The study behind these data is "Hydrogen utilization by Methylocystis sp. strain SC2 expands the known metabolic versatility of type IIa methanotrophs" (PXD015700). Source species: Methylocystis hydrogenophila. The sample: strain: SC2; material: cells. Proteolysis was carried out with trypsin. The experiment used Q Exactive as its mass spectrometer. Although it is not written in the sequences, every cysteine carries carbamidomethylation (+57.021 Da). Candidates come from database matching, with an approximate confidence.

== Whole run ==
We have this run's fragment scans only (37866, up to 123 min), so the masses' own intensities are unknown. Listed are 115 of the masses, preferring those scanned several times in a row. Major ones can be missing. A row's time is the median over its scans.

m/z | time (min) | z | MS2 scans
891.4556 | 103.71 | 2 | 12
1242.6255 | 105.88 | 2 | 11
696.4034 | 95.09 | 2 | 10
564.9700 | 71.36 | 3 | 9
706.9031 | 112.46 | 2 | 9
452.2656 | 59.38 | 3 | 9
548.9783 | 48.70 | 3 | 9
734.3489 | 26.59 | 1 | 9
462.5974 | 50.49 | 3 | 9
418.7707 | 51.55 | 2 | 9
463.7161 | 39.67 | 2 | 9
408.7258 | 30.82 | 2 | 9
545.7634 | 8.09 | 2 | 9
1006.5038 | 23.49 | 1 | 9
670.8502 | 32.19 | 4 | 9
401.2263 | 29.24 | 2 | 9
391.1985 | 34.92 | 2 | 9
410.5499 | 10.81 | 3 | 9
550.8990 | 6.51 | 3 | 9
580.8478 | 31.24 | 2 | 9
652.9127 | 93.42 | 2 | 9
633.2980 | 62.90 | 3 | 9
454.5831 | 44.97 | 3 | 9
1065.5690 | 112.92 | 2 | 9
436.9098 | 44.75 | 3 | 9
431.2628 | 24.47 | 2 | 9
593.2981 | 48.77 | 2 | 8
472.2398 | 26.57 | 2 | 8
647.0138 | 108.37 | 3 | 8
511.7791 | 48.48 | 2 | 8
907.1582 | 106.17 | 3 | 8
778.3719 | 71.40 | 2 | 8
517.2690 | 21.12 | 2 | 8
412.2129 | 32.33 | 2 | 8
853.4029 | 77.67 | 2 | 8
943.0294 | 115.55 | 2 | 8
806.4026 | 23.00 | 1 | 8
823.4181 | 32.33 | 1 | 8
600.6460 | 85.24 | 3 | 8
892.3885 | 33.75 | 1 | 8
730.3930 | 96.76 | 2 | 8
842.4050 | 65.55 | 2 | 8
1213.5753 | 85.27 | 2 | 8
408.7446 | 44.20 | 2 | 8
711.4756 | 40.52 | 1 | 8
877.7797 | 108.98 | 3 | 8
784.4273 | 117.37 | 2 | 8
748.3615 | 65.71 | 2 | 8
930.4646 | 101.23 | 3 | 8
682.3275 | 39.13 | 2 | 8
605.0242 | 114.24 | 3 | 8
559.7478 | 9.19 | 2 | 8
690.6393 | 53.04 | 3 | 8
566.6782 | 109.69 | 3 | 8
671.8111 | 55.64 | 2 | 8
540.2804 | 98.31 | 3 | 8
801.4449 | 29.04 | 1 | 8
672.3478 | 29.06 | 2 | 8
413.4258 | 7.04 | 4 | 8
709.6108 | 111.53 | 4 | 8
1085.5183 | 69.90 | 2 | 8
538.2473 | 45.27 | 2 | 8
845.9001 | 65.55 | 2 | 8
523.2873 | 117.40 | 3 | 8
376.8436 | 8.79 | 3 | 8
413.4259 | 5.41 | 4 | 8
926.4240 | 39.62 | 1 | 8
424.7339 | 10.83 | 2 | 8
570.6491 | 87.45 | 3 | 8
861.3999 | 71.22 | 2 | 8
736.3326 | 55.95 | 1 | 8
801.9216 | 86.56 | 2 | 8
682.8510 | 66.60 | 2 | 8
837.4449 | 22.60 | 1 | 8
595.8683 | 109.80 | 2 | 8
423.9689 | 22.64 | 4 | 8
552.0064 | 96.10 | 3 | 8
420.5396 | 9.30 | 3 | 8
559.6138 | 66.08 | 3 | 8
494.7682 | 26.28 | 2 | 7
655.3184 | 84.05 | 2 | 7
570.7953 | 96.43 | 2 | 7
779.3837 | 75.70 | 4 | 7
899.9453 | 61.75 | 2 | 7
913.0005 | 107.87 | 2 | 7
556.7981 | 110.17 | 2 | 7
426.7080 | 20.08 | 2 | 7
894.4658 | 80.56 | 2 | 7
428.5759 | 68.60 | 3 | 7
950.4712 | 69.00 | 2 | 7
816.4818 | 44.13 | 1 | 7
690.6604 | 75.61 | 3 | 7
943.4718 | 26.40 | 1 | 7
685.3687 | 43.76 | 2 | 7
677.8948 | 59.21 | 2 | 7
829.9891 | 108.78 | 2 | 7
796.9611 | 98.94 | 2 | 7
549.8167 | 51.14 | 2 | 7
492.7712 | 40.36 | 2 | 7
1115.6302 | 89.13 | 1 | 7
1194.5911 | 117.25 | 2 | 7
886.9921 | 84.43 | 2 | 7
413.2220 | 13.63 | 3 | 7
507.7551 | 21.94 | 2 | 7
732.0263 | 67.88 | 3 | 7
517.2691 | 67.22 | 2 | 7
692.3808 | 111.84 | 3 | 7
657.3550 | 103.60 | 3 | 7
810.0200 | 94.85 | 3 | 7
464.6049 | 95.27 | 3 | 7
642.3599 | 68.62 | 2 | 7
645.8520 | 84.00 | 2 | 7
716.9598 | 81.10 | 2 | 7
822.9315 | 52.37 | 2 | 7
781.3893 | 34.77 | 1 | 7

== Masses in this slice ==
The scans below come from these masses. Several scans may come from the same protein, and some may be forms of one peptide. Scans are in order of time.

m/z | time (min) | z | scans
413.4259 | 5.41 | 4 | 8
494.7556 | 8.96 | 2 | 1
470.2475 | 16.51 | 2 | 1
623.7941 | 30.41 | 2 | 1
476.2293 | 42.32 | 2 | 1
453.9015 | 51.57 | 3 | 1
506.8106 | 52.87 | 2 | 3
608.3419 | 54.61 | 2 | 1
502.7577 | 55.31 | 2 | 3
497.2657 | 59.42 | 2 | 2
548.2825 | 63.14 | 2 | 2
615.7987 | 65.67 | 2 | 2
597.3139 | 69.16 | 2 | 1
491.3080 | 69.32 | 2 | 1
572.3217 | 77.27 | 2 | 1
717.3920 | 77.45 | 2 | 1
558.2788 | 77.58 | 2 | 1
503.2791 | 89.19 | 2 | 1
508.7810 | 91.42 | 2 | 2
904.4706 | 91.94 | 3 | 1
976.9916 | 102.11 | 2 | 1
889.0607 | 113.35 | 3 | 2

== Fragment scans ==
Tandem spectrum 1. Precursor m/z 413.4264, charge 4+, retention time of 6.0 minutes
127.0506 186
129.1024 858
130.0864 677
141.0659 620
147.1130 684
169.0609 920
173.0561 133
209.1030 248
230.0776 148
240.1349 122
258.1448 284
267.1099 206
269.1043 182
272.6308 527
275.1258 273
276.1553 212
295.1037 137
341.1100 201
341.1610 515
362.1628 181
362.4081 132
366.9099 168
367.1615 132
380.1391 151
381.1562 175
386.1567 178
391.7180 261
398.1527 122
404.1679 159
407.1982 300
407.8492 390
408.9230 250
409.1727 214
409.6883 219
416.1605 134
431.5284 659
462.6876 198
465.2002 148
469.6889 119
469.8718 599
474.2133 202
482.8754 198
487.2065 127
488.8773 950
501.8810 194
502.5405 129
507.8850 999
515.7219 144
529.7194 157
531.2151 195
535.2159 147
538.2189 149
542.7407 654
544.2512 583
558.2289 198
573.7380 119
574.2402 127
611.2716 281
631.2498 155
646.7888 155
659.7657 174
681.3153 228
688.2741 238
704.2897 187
Ions assigned: -
Best match: unassigned

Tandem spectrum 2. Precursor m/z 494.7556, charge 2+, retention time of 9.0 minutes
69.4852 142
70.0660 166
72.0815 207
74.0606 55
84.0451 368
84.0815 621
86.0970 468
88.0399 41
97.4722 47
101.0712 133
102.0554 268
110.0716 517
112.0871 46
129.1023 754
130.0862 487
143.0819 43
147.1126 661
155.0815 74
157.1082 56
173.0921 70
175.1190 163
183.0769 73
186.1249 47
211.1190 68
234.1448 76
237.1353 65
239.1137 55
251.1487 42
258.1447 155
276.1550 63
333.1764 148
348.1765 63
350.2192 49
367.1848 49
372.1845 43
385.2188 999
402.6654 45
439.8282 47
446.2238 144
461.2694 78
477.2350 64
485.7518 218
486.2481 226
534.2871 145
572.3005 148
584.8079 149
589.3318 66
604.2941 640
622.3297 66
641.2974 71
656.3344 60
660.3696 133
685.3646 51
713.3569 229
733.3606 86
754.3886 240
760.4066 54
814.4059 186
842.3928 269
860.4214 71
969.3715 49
Ions assigned: 70.0660 is immonium P, 84.0451 is immonium E-H2O, 84.0815 is immonium K-NH3, 86.0970 is immonium L/I, 88.0399 is immonium D, 102.0554 is immonium E, 112.0871 is immonium R-NH3, 129.1023 is y1-H2O, 130.0862 is y1-NH3, 147.1126 is y1, 258.1447 is y2-H2O, 276.1550 is y2, 333.1764 is y3, 348.1765 is b7-H2O++, 385.2188 is b3, 485.7518 is precursor-H2O++, 604.2941 is y6, 656.3344 is b6, 685.3646 is a7, 713.3569 is b7, 814.4059 is a8, 842.3928 is b8
Best match: RIDPSSGEK, 95%
Protein: AI-2E family transporter (F7D13_13315, A0ABX6EJR0, Methylocystis rosea)

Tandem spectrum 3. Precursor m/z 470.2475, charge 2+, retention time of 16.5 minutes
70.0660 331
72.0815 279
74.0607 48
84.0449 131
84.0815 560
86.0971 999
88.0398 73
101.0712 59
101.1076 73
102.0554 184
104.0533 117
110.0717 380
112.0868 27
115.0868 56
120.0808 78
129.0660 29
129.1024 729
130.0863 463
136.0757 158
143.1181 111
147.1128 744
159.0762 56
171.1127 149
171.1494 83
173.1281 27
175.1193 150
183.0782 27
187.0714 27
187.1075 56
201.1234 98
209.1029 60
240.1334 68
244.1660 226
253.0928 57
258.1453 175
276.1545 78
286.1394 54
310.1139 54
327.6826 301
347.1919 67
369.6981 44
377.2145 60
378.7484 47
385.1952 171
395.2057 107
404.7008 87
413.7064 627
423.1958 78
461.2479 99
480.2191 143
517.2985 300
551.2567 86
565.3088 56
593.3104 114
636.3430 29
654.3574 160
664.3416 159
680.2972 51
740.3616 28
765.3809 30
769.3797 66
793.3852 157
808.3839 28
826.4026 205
Ions assigned: 84.0449 is immonium E-H2O, 84.0815 is immonium K-NH3, 86.0971 is immonium L/I, 88.0398 is immonium D, 101.1076 is immonium K, 102.0554 is immonium E, 110.0717 is immonium H, 129.1024 is y1-H2O, 130.0863 is y1-NH3, 143.1181 is a2, 147.1128 is y1, 171.1127 is b2, 253.0928 is DH internal, 258.1453 is a3, 276.1545 is y2, 286.1394 is b3, 310.1139 is GDH internal, 327.6826 is y6++, 347.1919 is y3, 385.1952 is y7++, 395.2057 is a4, 404.7008 is y8-H2O++, 413.7064 is y8++, 423.1958 is b4, 461.2479 is precursor-H2O++, 480.2191 is b5, 517.2985 is y5, 565.3088 is a6, 593.3104 is b6, 636.3430 is y6-H2O, 654.3574 is y6, 664.3416 is b7, 769.3797 is y7, 793.3852 is b8, 826.4026 is y8
Best match: LGDHGLAEK, 99%
Protein: Uncharacterized protein (EHO51_19690, A0A3G8MCR3, Methylocystis rosea)

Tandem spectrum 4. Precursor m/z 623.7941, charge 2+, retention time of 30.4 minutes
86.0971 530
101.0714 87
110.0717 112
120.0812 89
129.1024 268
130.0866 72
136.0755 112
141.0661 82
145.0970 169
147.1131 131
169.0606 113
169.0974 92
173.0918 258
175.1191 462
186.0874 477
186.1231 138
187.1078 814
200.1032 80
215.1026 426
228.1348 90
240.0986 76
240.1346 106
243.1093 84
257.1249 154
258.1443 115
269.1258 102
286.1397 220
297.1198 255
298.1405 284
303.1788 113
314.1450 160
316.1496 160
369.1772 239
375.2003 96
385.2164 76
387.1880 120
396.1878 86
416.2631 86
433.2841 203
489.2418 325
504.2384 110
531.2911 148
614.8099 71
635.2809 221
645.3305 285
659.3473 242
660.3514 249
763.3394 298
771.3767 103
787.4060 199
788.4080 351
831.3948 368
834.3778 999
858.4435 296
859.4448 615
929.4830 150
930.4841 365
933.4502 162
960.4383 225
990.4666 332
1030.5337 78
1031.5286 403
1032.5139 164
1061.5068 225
Ions assigned: 101.0714 is immonium Q, 169.0606 is b2-NH3, 175.1191 is y1, 186.0874 is b2, 228.1348 is AGV internal, 240.0986 is b3-NH3, 243.1093 is NAG internal, 257.1249 is b3, 297.1198 is b4-NH3, 314.1450 is b4, 375.2003 is y3, 396.1878 is b5-NH3, 504.2384 is y4, 635.2809 is y5, 763.3394 is y6, 834.3778 is y7, 933.4502 is y8, 990.4666 is y9, 1061.5068 is y10
Best match: ANAGVAQMEAER, 99%
Protein: DNA polymerase III subunit delta (holA, A0ABX6EGU3, Methylocystis rosea)
Probable second peptide in the scan: DVTAAQQDLQR, charge 2, m/z 622.81; its peaks: 215.1026 is b2, 303.1788 is y2, 316.1496 is b3, 387.1880 is b4, 416.2631 is y3, 531.2911 is y4, 659.3473 is y5, 787.4060 is y6, 858.4435 is y7, 929.4830 is y8, 1030.5337 is y9

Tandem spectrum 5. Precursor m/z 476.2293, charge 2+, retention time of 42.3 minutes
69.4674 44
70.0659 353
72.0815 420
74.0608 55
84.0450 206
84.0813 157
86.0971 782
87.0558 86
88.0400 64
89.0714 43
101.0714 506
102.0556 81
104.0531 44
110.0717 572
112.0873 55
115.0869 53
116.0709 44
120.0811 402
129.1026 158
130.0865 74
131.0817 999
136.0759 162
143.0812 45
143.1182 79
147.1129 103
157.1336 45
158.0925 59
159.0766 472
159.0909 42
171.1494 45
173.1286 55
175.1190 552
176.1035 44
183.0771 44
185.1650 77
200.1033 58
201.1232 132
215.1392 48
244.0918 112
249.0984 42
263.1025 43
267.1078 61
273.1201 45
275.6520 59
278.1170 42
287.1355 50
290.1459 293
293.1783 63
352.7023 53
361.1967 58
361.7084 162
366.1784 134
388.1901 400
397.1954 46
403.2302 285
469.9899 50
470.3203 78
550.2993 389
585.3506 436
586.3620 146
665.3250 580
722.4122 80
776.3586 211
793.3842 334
Ions assigned: 84.0450 is immonium Q-NH3, 86.0971 is immonium L/I, 88.0400 is immonium D, 101.0714 is immonium Q, 112.0873 is immonium R-NH3, 120.0811 is immonium F, 131.0817 is a2, 158.0925 is y1-NH3, 159.0766 is b2, 175.1190 is y1, 200.1033 is AQ internal, 244.0918 is QD internal, 263.1025 is DF internal, 273.1201 is y2-NH3, 275.6520 is y4++, 287.1355 is b3, 290.1459 is y2, 388.1901 is y6-H2O++, 397.1954 is y6++, 403.2302 is y3, 550.2993 is y4, 665.3250 is y5, 776.3586 is y6-NH3, 793.3842 is y6
Best match: SAQDFLDR, 99%
Protein: Patatin-like phospholipase family protein (F7D13_05840, A0ABX6EFP3, Methylocystis rosea)

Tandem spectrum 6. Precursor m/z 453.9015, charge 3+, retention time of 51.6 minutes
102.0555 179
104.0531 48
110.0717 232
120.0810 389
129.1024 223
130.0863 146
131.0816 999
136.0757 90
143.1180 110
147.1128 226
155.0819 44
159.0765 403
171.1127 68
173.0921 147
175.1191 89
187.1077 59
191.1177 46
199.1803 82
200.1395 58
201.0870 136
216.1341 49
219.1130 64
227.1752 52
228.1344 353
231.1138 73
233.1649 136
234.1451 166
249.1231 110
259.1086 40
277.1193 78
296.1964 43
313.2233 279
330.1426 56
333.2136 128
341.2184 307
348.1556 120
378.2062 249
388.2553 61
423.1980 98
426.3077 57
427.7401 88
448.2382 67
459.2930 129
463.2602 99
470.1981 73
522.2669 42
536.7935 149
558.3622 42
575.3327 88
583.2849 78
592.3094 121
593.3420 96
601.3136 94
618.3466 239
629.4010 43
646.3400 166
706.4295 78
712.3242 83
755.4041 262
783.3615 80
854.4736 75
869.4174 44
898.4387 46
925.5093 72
Ions assigned: 102.0555 is immonium E, 110.0717 is immonium H, 120.0810 is immonium F, 129.1024 is y1-H2O, 130.0863 is y1-NH3, 131.0816 is a2, 143.1180 is AV-CO internal, 147.1128 is y1, 159.0765 is b2, 171.1127 is AV internal, 173.0921 is AE-CO internal, 187.1077 is VS internal, 191.1177 is FA-CO internal, 201.0870 is AE internal, 216.1341 is y2-H2O, 219.1130 is FA internal, 234.1451 is y2, 249.1231 is EF-CO internal, 259.1086 is EF-H2O internal, 277.1193 is EF internal, 330.1426 is AEF-H2O internal, 333.2136 is y3, 348.1556 is AEF internal, 378.2062 is y7++, 423.1980 is HGID internal, 427.7401 is y8++, 448.2382 is y4, 463.2602 is y9++, 536.7935 is y10++, 592.3094 is y11-H2O++, 601.3136 is y11++, 618.3466 is y6, 755.4041 is y7, 854.4736 is y8, 925.5093 is y9
Best match: SAEFAVHGIDVSK, 99%
Protein: Glycoside hydrolase family 25 protein (F7D13_06570, A0ABX6EG29, Methylocystis rosea)

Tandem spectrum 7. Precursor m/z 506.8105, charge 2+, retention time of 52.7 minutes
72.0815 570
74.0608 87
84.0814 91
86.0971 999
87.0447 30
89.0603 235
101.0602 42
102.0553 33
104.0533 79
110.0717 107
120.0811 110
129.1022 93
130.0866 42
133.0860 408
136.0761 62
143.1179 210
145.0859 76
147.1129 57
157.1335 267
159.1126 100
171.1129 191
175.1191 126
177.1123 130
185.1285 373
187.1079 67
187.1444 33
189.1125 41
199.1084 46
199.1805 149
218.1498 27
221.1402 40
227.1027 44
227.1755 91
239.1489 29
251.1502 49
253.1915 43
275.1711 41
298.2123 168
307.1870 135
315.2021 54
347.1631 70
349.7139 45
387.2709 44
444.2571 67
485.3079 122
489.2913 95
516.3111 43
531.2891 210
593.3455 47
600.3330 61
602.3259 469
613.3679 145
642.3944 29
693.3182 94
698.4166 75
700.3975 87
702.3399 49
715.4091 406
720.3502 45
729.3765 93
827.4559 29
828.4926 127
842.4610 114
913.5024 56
Ions assigned: 74.0608 is immonium T, 86.0971 is immonium L/I, 157.1335 is a2, 175.1191 is y1, 185.1285 is b2, 298.2123 is b3, 444.2571 is y4, 531.2891 is y5, 602.3259 is y6, 715.4091 is y7, 828.4926 is y8
Best match: ALIIASPTAR, 99%
Protein: Glycerol dehydrogenase (F7D13_06660, A0ABX6EGD3, Methylocystis rosea)

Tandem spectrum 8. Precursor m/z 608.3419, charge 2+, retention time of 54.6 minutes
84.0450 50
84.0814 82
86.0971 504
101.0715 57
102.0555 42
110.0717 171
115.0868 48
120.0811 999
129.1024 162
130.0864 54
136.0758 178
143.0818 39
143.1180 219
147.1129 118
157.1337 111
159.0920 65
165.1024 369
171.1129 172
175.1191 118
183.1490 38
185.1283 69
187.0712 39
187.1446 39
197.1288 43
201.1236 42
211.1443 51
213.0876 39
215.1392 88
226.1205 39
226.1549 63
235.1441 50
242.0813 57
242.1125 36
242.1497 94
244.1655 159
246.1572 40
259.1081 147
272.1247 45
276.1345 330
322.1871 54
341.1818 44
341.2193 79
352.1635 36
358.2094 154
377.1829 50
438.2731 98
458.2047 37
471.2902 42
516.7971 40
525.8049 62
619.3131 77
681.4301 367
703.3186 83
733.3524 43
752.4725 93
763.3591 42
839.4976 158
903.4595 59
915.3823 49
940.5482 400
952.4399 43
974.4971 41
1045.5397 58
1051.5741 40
Ions assigned: 84.0450 is immonium Q-NH3, 84.0814 is immonium K-NH3, 86.0971 is immonium L/I, 101.0715 is immonium Q, 120.0811 is immonium F, 129.1024 is y1-H2O, 130.0864 is y1-NH3, 147.1129 is y1, 183.1490 is PL-CO internal, 211.1443 is PL internal, 226.1549 is y2-H2O, 244.1655 is y2, 259.1081 is b2-NH3, 276.1345 is b2, 341.1818 is y3-NH3, 341.2193 is y6++, 358.2094 is y3, 377.1829 is b3, 438.2731 is PLIN internal, 471.2902 is y4, 525.8049 is y10-H2O++, 681.4301 is y6, 752.4725 is y7, 839.4976 is y8, 940.5482 is y9
Best match: FQTSAPLINPK, 99%
Protein: Glycoside hydrolase family 25 protein (F7D13_06570, A0ABX6EG29, Methylocystis rosea)

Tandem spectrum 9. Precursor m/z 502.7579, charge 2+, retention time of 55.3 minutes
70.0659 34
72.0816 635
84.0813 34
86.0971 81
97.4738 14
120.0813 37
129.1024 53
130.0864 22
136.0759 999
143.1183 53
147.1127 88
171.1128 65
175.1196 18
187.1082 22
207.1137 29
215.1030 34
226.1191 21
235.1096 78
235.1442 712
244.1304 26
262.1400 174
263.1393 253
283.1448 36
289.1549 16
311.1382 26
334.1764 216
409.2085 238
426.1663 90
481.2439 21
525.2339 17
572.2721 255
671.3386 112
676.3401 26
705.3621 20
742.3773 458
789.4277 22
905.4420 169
Ions assigned: 72.0816 is immonium V, 84.0813 is immonium K-NH3, 120.0813 is immonium F, 129.1024 is y1-H2O, 130.0864 is y1-NH3, 136.0759 is immonium Y, 143.1183 is AV-CO internal, 147.1127 is y1, 171.1128 is AV internal, 207.1137 is YA-CO internal, 235.1096 is YA internal, 235.1442 is a2, 244.1304 is y2-H2O, 262.1400 is y2, 263.1393 is b2, 283.1448 is YF-CO internal, 311.1382 is YF internal, 334.1764 is b3, 409.2085 is y3, 426.1663 is YFD internal, 481.2439 is AVYF internal, 525.2339 is VYFD internal, 572.2721 is y4, 671.3386 is y5, 742.3773 is y6, 905.4420 is y7
Best match: VYAVYFDK, 99%
Protein: Outer membrane protein assembly factor BamE (EHO51_04485, A0A3G8M4U1, Methylocystis rosea)

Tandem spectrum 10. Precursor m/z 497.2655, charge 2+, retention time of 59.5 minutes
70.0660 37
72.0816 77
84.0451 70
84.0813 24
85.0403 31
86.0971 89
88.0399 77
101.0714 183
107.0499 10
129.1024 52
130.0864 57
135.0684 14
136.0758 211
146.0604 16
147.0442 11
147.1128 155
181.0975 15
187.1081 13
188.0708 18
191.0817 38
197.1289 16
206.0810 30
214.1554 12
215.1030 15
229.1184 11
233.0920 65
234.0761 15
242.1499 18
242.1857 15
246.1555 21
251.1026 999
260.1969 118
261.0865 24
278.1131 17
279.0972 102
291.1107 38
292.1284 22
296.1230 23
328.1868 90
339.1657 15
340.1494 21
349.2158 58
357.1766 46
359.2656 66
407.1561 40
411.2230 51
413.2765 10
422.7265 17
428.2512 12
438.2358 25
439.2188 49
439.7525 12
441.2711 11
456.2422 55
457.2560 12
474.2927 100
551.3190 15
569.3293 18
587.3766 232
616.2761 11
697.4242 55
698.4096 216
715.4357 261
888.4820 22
Ions assigned: 72.0816 is immonium V, 84.0451 is immonium Q-NH3, 84.0813 is immonium K-NH3, 86.0971 is immonium L/I, 88.0399 is a1, 101.0714 is immonium Q, 129.1024 is y1-H2O, 130.0864 is y1-NH3, 136.0758 is immonium Y, 147.1128 is y1, 187.1081 is DV-CO internal, 214.1554 is QL-CO internal, 215.1030 is DV internal, 229.1184 is LD internal, 242.1499 is QL internal, 242.1857 is y2-H2O, 251.1026 is a2, 260.1969 is y2, 261.0865 is b2-H2O, 279.0972 is b2, 292.1284 is YQ internal, 328.1868 is LDV internal, 349.2158 is y6-H2O++, 357.1766 is QLD internal, 359.2656 is y3, 407.1561 is b3, 439.7525 is y7++, 441.2711 is LDVI internal, 456.2422 is QLDV internal, 474.2927 is y4, 587.3766 is y5, 697.4242 is y6-H2O, 698.4096 is y6-NH3, 715.4357 is y6
Best match: DYQLDVIK, 99%
Protein: Large ribosomal subunit protein bL25 (rplY, A0A3G8M7Y1, Methylocystis rosea)

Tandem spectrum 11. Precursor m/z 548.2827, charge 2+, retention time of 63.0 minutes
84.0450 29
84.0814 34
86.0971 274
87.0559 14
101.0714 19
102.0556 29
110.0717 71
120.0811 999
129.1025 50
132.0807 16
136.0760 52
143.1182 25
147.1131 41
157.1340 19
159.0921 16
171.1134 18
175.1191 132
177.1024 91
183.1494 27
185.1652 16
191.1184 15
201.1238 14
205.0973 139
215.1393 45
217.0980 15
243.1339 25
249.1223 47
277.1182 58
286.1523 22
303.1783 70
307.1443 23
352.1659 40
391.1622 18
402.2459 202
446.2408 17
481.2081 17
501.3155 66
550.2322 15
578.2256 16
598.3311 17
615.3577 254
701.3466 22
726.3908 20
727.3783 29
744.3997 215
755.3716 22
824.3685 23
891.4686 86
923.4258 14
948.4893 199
Ions assigned: 84.0450 is immonium E-H2O, 87.0559 is immonium N, 101.0714 is immonium Q, 102.0556 is immonium E, 120.0811 is immonium F, 175.1191 is y1, 177.1024 is a2, 205.0973 is b2, 249.1223 is FE-CO internal, 277.1182 is FE internal, 286.1523 is y2-NH3, 303.1783 is y2, 352.1659 is b3, 391.1622 is FEN internal, 402.2459 is y3, 446.2408 is y7++, 481.2081 is b4, 501.3155 is y4, 578.2256 is b5-NH3, 598.3311 is y5-NH3, 615.3577 is y5, 726.3908 is y6-H2O, 727.3783 is y6-NH3, 744.3997 is y6, 891.4686 is y7, 948.4893 is y8
Best match: FGFENVVQR, 99%
Protein: Glucans biosynthesis protein (EHO51_00670, A0A3G8M261, Methylocystis rosea)

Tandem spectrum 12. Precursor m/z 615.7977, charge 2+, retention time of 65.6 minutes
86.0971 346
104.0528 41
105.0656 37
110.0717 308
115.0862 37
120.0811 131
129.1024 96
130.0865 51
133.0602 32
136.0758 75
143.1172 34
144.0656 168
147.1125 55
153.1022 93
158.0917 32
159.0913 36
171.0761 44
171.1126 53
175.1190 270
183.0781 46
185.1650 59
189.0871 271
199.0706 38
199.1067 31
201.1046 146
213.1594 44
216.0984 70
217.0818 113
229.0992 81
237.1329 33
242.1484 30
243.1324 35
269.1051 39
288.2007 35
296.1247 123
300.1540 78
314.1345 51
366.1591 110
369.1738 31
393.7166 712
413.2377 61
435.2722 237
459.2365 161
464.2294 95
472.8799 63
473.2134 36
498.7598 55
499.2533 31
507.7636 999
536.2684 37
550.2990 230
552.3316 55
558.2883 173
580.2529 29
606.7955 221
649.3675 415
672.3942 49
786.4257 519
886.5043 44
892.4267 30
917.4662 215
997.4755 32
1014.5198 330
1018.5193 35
Ions assigned: 86.0971 is immonium L/I, 104.0528 is immonium M, 110.0717 is immonium H, 120.0811 is immonium F, 158.0917 is y1-NH3, 171.1126 is TP-CO internal, 175.1190 is y1, 189.0871 is a2, 199.0706 is b2-H2O, 199.1067 is TP internal, 201.1046 is PM-CO internal, 217.0818 is b2, 229.0992 is PM internal, 237.1329 is HV internal, 269.1051 is MH internal, 288.2007 is y2, 296.1247 is b3-H2O, 314.1345 is b3, 366.1591 is PMH internal, 393.7166 is y6++, 435.2722 is y3, 459.2365 is y7++, 498.7598 is y8-H2O++, 499.2533 is y8-NH3++, 507.7636 is y8++, 550.2990 is y4, 558.2883 is y9++, 580.2529 is PMHVD internal, 606.7955 is precursor-H2O++, 649.3675 is y5, 786.4257 is y6, 917.4662 is y7, 1014.5198 is y8
Best match: DTPMHVDFLR, 99%
Protein: Large ribosomal subunit protein bL25 (rplY, A0A3G8M7Y1, Methylocystis rosea)

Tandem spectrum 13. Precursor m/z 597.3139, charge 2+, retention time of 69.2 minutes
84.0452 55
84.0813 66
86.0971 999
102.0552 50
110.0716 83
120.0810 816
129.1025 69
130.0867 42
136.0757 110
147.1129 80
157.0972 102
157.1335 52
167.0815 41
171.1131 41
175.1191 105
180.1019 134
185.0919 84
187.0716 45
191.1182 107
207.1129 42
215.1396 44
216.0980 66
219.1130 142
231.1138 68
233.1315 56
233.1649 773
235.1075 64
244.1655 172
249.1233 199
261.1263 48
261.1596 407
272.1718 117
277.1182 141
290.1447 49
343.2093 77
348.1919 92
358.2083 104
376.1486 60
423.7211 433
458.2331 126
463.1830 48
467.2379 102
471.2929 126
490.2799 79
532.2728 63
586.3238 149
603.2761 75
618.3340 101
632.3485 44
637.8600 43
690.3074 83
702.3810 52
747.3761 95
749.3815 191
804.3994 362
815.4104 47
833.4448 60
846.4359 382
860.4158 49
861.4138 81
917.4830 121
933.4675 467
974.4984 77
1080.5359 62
Ions assigned: 84.0813 is immonium K-NH3, 86.0971 is immonium L/I, 120.0810 is immonium F, 129.1025 is y1-H2O, 130.0867 is y1-NH3, 136.0757 is immonium Y, 147.1129 is y1, 157.0972 is SP-CO internal, 167.0815 is SP-H2O internal, 185.0919 is SP internal, 207.1129 is FS-CO internal, 233.1649 is a2, 235.1075 is FS internal, 244.1655 is y2, 261.1596 is b2, 348.1919 is b3, 358.2083 is y3, 376.1486 is PYD internal, 423.7211 is y7++, 458.2331 is y8-H2O++, 463.1830 is SPYD internal, 467.2379 is y8++, 471.2929 is y4, 586.3238 is y5, 603.2761 is PYDLN internal, 749.3815 is y6, 846.4359 is y7, 933.4675 is y8, 1080.5359 is y9
Best match: LFSPYDLNPK, 99%
Protein: Patatin-like phospholipase family protein (F7D13_05840, A0ABX6EFP3, Methylocystis rosea)

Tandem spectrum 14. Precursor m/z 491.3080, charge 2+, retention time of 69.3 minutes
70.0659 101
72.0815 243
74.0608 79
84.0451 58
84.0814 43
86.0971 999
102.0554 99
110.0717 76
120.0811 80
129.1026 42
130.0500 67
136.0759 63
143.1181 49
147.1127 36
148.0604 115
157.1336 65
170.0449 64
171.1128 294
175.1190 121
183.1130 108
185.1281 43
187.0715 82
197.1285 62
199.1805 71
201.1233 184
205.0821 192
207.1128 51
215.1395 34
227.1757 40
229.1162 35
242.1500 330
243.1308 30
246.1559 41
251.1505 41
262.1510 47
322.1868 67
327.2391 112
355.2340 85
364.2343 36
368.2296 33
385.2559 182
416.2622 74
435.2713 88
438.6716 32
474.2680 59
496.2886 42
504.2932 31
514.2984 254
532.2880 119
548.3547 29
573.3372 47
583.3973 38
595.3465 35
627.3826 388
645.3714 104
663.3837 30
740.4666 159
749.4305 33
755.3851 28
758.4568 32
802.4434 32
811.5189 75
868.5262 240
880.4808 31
Ions assigned: 70.0659 is immonium P, 84.0451 is immonium E-H2O, 86.0971 is immonium L/I, 102.0554 is immonium E, 143.1181 is a2, 157.1336 is AL-CO internal, 171.1128 is b2, 175.1190 is y1, 185.1281 is AL internal, 199.1805 is LI-CO internal, 227.1757 is LI internal, 242.1500 is b3, 327.2391 is a4, 355.2340 is b4, 368.2296 is y3-NH3, 385.2559 is y3, 496.2886 is y4-H2O, 514.2984 is y4, 627.3826 is y5, 740.4666 is y6, 868.5262 is y8
Best match: LGALIEPLR, 99%
Protein: DNA polymerase III subunit delta (holA, A0ABX6EGU3, Methylocystis rosea)

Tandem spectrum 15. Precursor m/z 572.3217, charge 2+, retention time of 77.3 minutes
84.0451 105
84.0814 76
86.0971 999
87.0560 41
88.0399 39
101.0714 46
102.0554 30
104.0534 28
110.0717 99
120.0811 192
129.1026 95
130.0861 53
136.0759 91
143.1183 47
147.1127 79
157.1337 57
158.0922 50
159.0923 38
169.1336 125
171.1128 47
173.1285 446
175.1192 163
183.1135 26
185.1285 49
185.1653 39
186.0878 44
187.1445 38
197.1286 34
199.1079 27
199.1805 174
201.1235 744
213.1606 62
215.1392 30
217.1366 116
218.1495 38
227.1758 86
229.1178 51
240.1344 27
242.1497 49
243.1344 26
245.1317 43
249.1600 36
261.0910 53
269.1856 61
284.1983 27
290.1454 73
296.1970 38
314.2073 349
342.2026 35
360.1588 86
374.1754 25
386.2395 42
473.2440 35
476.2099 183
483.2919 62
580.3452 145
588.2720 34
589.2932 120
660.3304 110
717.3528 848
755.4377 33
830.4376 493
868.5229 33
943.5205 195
Ions assigned: 84.0451 is immonium E-H2O, 86.0971 is immonium L/I, 88.0399 is immonium D, 102.0554 is immonium E, 143.1183 is LG-CO internal, 157.1337 is AL-CO internal, 158.0922 is y1-NH3, 171.1128 is LG internal, 173.1285 is a2, 175.1192 is y1, 183.1135 is b2-H2O, 185.1285 is AL internal, 199.1805 is LL-CO internal, 201.1235 is b2, 227.1758 is LL internal, 242.1497 is LGA internal, 284.1983 is LLG internal, 290.1454 is y2, 296.1970 is b3-H2O, 314.2073 is b3, 476.2099 is y4, 589.2932 is y5, 660.3304 is y6, 717.3528 is y7, 830.4376 is y8, 943.5205 is y9
Best match: SLLLGALGEDR, 99%
Protein: DNA polymerase III subunit delta (holA, A0ABX6EGU3, Methylocystis rosea)

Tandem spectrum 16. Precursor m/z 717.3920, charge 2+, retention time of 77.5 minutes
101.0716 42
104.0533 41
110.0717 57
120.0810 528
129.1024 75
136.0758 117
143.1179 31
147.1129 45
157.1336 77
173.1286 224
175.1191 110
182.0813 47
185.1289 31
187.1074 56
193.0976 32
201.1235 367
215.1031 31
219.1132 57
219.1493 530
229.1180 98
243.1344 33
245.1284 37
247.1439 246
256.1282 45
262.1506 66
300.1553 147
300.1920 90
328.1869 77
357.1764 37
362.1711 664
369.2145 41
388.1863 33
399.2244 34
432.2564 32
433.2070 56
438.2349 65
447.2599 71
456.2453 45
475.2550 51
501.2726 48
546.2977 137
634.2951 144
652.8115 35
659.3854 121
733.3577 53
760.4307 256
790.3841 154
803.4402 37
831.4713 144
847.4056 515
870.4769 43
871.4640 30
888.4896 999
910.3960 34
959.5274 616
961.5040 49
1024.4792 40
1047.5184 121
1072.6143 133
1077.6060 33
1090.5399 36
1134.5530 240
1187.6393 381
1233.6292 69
Ions assigned: 120.0810 is immonium F, 157.1336 is LA-CO internal, 175.1191 is y1, 185.1289 is LA internal, 187.1074 is VS internal, 201.1235 is DL-CO internal, 215.1031 is VD internal, 219.1493 is a2, 229.1180 is DL internal, 247.1439 is b2, 262.1506 is y2, 300.1553 is DLA internal, 328.1869 is VDL internal, 357.1764 is DLAG internal, 362.1711 is b3, 399.2244 is VDLA internal, 432.2564 is y4, 447.2599 is a4, 475.2550 is b4, 546.2977 is b5, 659.3854 is y6, 760.4307 is y7, 831.4713 is y8, 870.4769 is b9-H2O, 871.4640 is y9-NH3, 888.4896 is b9, 959.5274 is y10, 1072.6143 is y11, 1187.6393 is y12
Best match: FVDLAGATINAVSR, 99%
Protein: AI-2E family transporter (F7D13_13315, A0ABX6EJR0, Methylocystis rosea)

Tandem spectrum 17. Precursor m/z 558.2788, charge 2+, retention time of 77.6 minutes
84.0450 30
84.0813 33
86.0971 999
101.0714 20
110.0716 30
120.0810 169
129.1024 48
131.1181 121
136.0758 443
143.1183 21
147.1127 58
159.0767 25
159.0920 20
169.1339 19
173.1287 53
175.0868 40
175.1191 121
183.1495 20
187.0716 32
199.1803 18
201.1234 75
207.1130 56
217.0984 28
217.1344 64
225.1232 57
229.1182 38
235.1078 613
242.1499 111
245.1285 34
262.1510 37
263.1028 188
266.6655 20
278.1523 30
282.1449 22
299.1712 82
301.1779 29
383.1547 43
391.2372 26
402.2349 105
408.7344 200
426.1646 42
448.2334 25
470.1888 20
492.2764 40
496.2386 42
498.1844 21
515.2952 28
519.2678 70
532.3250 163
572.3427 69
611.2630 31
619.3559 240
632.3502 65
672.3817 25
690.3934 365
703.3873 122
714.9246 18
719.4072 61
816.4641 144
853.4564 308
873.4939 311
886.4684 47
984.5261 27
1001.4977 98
Ions assigned: 86.0971 is immonium L/I, 120.0810 is immonium F, 136.0758 is immonium Y, 159.0767 is AS internal, 175.1191 is y1, 235.1078 is a2, 263.1028 is b2, 266.6655 is y4++, 301.1779 is y5-H2O++, 426.1646 is b3, 515.2952 is y4-NH3, 532.3250 is y4, 619.3559 is y5, 672.3817 is y6-H2O, 690.3934 is y6, 853.4564 is y7
Best match: DFYASPIFR, 99%
Protein: Uncharacterized protein (EHO51_19690, A0A3G8MCR3, Methylocystis rosea)
Probable second peptide in the scan: LQGLALAWSR, charge 2, m/z 557.82; its peaks: 242.1499 is b2, 262.1510 is y2, 299.1712 is b3, 448.2334 is y3, 519.2678 is y4, 632.3502 is y5, 703.3873 is y6, 873.4939 is y8

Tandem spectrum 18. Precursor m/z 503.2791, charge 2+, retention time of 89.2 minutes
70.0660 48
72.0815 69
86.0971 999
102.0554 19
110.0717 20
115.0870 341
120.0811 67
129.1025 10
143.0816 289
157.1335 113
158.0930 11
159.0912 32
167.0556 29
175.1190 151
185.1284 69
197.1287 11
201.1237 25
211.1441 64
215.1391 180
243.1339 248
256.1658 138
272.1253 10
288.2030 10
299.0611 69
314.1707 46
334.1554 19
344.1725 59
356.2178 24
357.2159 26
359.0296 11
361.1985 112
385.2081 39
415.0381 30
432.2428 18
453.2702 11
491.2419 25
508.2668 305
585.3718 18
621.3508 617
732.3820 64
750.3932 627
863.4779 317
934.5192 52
Ions assigned: 86.0971 is immonium L/I, 102.0554 is immonium E, 115.0870 is a2, 120.0811 is immonium F, 143.0816 is b2, 157.1335 is AL-CO internal, 158.0930 is y1-NH3, 159.0912 is immonium W, 175.1190 is y1, 185.1284 is AL internal, 215.1391 is LE-CO internal, 243.1339 is LE internal, 256.1658 is b3, 314.1707 is ALE internal, 334.1554 is FW internal, 344.1725 is y2-NH3, 356.2178 is LEL internal, 357.2159 is a4, 361.1985 is y2, 385.2081 is b4, 432.2428 is y6++, 491.2419 is y3-NH3, 508.2668 is y3, 621.3508 is y4, 732.3820 is y5-H2O, 750.3932 is y5, 863.4779 is y6, 934.5192 is y7
Best match: AALELFWR, 99%
Protein: Patatin-like phospholipase family protein (F7D13_05840, A0ABX6EFP3, Methylocystis rosea)

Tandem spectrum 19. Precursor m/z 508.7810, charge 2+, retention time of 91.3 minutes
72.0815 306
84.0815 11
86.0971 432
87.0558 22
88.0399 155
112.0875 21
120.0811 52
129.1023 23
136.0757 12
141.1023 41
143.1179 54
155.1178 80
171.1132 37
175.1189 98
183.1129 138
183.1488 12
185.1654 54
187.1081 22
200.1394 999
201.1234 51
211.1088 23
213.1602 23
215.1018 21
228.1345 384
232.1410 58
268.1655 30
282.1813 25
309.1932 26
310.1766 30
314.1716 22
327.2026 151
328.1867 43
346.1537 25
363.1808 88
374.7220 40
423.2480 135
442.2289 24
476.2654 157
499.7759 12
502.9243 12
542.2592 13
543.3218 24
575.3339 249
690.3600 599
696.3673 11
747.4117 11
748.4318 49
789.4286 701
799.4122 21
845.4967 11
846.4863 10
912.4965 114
Ions assigned: 72.0815 is immonium V, 86.0971 is immonium L/I, 87.0558 is a1, 88.0399 is immonium D, 112.0875 is immonium R-NH3, 175.1189 is y1, 185.1654 is LV-CO internal, 187.1081 is VD-CO internal, 200.1394 is a2, 211.1088 is b2-NH3, 213.1602 is LV internal, 215.1018 is VD internal, 228.1345 is b2, 232.1410 is y2, 309.1932 is b3-H2O, 310.1766 is b3-NH3, 314.1716 is VDV internal, 327.2026 is b3, 328.1867 is LVD internal, 346.1537 is y3-NH3, 363.1808 is y3, 442.2289 is b4, 476.2654 is y4, 499.7759 is precursor-H2O++, 575.3339 is y5, 690.3600 is y6, 789.4286 is y7
Best match: NLVDVLMGR, 99%
Protein: Patatin-like phospholipase family protein (F7D13_05840, A0ABX6EFP3, Methylocystis rosea)

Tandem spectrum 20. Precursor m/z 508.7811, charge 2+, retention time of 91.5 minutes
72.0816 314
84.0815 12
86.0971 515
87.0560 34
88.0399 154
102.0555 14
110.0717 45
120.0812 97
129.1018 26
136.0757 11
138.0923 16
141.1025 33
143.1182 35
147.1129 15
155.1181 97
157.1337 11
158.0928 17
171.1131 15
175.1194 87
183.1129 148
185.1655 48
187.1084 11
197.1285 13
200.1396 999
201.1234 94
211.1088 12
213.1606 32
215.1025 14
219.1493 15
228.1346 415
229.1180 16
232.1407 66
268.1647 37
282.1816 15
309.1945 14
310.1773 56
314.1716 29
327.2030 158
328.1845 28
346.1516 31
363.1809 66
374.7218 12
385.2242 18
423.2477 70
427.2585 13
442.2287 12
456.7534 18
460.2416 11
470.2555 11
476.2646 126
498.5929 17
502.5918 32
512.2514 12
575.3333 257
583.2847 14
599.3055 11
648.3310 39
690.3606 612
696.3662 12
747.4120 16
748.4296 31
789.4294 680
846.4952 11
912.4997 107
The same precursor as scan 19 and at about the same time. Recurring here: that scan's b4, y1, y2, y3, y4, y5, y6 and y7.
Ions assigned: 72.0816 is immonium V, 86.0971 is immonium L/I, 87.0560 is a1, 88.0399 is immonium D, 158.0928 is y1-NH3, 175.1194 is y1, 185.1655 is LV-CO internal, 187.1084 is VD-CO internal, 200.1396 is a2, 211.1088 is b2-NH3, 213.1606 is LV internal, 215.1025 is VD internal, 228.1346 is b2, 232.1407 is y2, 309.1945 is b3-H2O, 310.1773 is b3-NH3, 314.1716 is VDV internal, 327.2030 is b3, 328.1845 is LVD internal, 346.1516 is y3-NH3, 363.1809 is y3, 427.2585 is LVDV internal, 442.2287 is b4, 476.2646 is y4, 575.3333 is y5, 690.3606 is y6, 789.4294 is y7
Best match: NLVDVLMGR, 99%
Protein: Patatin-like phospholipase family protein (F7D13_05840, A0ABX6EFP3, Methylocystis rosea)

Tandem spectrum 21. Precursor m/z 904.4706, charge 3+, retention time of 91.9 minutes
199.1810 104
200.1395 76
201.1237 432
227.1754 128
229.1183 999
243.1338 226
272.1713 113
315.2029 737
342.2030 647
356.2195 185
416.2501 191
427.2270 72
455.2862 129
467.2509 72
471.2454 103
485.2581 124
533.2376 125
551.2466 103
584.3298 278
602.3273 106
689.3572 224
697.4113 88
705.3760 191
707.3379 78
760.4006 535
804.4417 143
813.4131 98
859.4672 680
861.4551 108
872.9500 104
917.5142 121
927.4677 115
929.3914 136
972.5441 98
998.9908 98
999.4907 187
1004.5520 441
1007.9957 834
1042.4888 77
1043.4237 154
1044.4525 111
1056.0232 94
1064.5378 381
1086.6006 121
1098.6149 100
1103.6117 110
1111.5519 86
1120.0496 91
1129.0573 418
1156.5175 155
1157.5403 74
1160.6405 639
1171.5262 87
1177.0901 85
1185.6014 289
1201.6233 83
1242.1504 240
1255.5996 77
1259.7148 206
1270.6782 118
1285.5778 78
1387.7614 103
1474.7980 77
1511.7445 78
Ions assigned: 199.1810 is LL-CO internal, 200.1395 is y2-H2O, 201.1237 is a2, 227.1754 is LL internal, 229.1183 is b2, 243.1338 is EL internal, 315.2029 is y3, 342.2030 is b3, 356.2195 is ELL internal, 416.2501 is y4, 455.2862 is b4, 485.2581 is ELLE internal, 584.3298 is b5, 602.3273 is y5, 689.3572 is y6, 697.4113 is b6, 760.4006 is y7, 859.4672 is y8, 972.5441 is y9, 998.9908 is y18-H2O++, 999.4907 is y18-NH3++, 1007.9957 is y18++, 1056.0232 is y19-NH3++, 1064.5378 is y19++, 1086.6006 is y10, 1120.0496 is y20-H2O++, 1129.0573 is y20++, 1177.0901 is y21-NH3++, 1185.6014 is y21++, 1201.6233 is y11, 1242.1504 is y22++
Best match: VELLELPTRDETNDNIVASWTPAK, 50%; else VELIELPTRDETNDNIVASWTPAK, 50%
The I/L forms fit the peaks equally well.
Protein: Glucans biosynthesis protein (EHO51_00670, A0A3G8M261, Methylocystis rosea)

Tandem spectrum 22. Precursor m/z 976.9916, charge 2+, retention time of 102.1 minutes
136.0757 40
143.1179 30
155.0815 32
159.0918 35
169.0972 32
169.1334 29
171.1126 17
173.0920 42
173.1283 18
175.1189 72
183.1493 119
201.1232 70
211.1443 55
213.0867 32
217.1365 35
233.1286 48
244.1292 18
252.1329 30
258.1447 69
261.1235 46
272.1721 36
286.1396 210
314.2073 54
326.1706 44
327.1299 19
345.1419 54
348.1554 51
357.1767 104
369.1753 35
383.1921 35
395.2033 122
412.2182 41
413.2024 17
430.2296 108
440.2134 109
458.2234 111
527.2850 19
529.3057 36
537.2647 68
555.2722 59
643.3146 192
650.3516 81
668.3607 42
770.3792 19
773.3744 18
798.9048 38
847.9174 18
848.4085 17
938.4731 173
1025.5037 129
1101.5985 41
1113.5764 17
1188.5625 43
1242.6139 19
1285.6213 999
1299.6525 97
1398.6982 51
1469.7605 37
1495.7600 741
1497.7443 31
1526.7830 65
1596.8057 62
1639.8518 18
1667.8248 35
Ions assigned: 136.0757 is immonium Y, 143.1179 is GI-CO internal, 155.0815 is AT-H2O internal, 169.0972 is PA internal, 171.1126 is GI internal, 173.0920 is AT internal, 175.1189 is y1, 183.1493 is PI-CO internal, 211.1443 is PI internal, 233.1286 is PY-CO internal, 258.1447 is a3, 261.1235 is PY internal, 286.1396 is b3, 348.1554 is PYS internal, 357.1767 is b4, 395.2033 is y3, 430.2296 is a5, 440.2134 is b5-H2O, 458.2234 is b5, 527.2850 is a6, 537.2647 is b6-H2O, 555.2722 is b6, 643.3146 is y11++, 650.3516 is b7-H2O, 668.3607 is b7, 770.3792 is y6, 798.9048 is y14++, 938.4731 is y8, 1025.5037 is y9, 1188.5625 is y10, 1285.6213 is y11, 1398.6982 is y12, 1495.7600 is y13, 1596.8057 is y14
Best match: DGIATPIPYSPALFDYGR, 99%
Protein: Glucans biosynthesis protein (EHO51_00670, A0A3G8M261, Methylocystis rosea)

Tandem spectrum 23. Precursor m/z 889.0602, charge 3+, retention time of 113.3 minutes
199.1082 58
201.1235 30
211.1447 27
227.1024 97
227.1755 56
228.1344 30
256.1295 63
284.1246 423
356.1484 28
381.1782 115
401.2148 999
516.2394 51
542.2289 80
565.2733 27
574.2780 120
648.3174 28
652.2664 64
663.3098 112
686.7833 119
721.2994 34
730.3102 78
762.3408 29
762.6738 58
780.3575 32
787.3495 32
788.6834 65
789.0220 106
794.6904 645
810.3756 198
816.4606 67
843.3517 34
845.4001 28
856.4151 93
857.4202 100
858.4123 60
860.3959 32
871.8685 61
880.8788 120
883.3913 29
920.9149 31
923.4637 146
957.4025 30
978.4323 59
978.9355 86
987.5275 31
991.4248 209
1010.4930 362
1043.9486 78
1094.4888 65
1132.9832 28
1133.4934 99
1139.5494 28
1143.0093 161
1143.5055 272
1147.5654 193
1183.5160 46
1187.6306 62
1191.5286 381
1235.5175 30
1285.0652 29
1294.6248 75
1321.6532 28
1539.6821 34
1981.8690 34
Ions assigned: -
Best match: none found

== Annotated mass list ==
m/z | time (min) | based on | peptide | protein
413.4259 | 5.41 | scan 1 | unlabelled | -
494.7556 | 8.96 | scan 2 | RIDPSSGEK | AI-2E family transporter (A0ABX6EJR0)
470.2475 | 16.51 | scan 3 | LGDHGLAEK | Uncharacterized protein (A0A3G8MCR3)
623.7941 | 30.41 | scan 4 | ANAGVAQMEAER | holA
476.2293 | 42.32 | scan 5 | SAQDFLDR | Patatin-like phospholipase family protein (A0ABX6EFP3)
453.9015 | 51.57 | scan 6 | SAEFAVHGIDVSK | Glycoside hydrolase family 25 protein (A0ABX6EG29)
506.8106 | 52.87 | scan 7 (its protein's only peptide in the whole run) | ALIIASPTAR | Glycerol dehydrogenase (A0ABX6EGD3) (rests on one peptide)
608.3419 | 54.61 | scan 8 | FQTSAPLINPK | Glycoside hydrolase family 25 protein (A0ABX6EG29)
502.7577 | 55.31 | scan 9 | VYAVYFDK | Outer membrane protein assembly factor BamE (A0A3G8M4U1)
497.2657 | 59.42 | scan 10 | DYQLDVIK | rplY
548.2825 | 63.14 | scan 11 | FGFENVVQR | Glucans biosynthesis protein (A0A3G8M261)
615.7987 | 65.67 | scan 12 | DTPMHVDFLR | rplY
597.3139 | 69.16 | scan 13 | LFSPYDLNPK | Patatin-like phospholipase family protein (A0ABX6EFP3)
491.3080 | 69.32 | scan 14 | LGALIEPLR | holA
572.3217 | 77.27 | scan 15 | SLLLGALGEDR | holA
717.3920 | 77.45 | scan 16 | FVDLAGATINAVSR | AI-2E family transporter (A0ABX6EJR0)
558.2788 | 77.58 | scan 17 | DFYASPIFR | Uncharacterized protein (A0A3G8MCR3)
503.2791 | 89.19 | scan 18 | AALELFWR | Patatin-like phospholipase family protein (A0ABX6EFP3)
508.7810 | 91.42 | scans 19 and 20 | NLVDVLMGR | Patatin-like phospholipase family protein (A0ABX6EFP3)
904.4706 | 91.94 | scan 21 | VELLELPTRDETNDNIVASWTPAK (I or L uncertain) | Glucans biosynthesis protein (A0A3G8M261)
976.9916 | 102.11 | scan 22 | DGIATPIPYSPALFDYGR | Glucans biosynthesis protein (A0A3G8M261)
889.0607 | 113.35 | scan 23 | unlabelled | -

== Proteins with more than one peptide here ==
- Scans 2 and 16: 2 peptides of AI-2E family transporter (F7D13_13315, A0ABX6EJR0, Methylocystis rosea). These scans cover residues 203-225 of its 387 residues.
- Scans 3 and 17: 2 peptides of Uncharacterized protein (EHO51_19690, A0A3G8MCR3, Methylocystis rosea). These scans cover residues 30-47 of its 285 residues.
- Scans 4, 14 and 15: 3 peptides of DNA polymerase III subunit delta (holA, A0ABX6EGU3, Methylocystis rosea). These scans cover residues 168-178, 303-311 and 319-330 of its 341 residues.
- Scans 5, 13, 18, 19 and 20: 4 peptides of Patatin-like phospholipase family protein (F7D13_05840, A0ABX6EFP3, Methylocystis rosea). These scans cover residues 67-74, 88-96, 114-123 and 312-319 of its 339 residues.
- Scans 6 and 8: 2 peptides of Glycoside hydrolase family 25 protein (F7D13_06570, A0ABX6EG29, Methylocystis rosea). These scans cover residues 41-51 and 74-86 of its 335 residues.
- Scans 10 and 12: 2 peptides of Large ribosomal subunit protein bL25 (rplY, A0A3G8M7Y1, Methylocystis rosea). These scans cover residues 79-96 of its 213 residues.
- Scans 11, 21 and 22: 3 peptides of Glucans biosynthesis protein (EHO51_00670, A0A3G8M261, Methylocystis rosea). These scans cover residues 37-45, 115-132 and 362-385 of its 522 residues.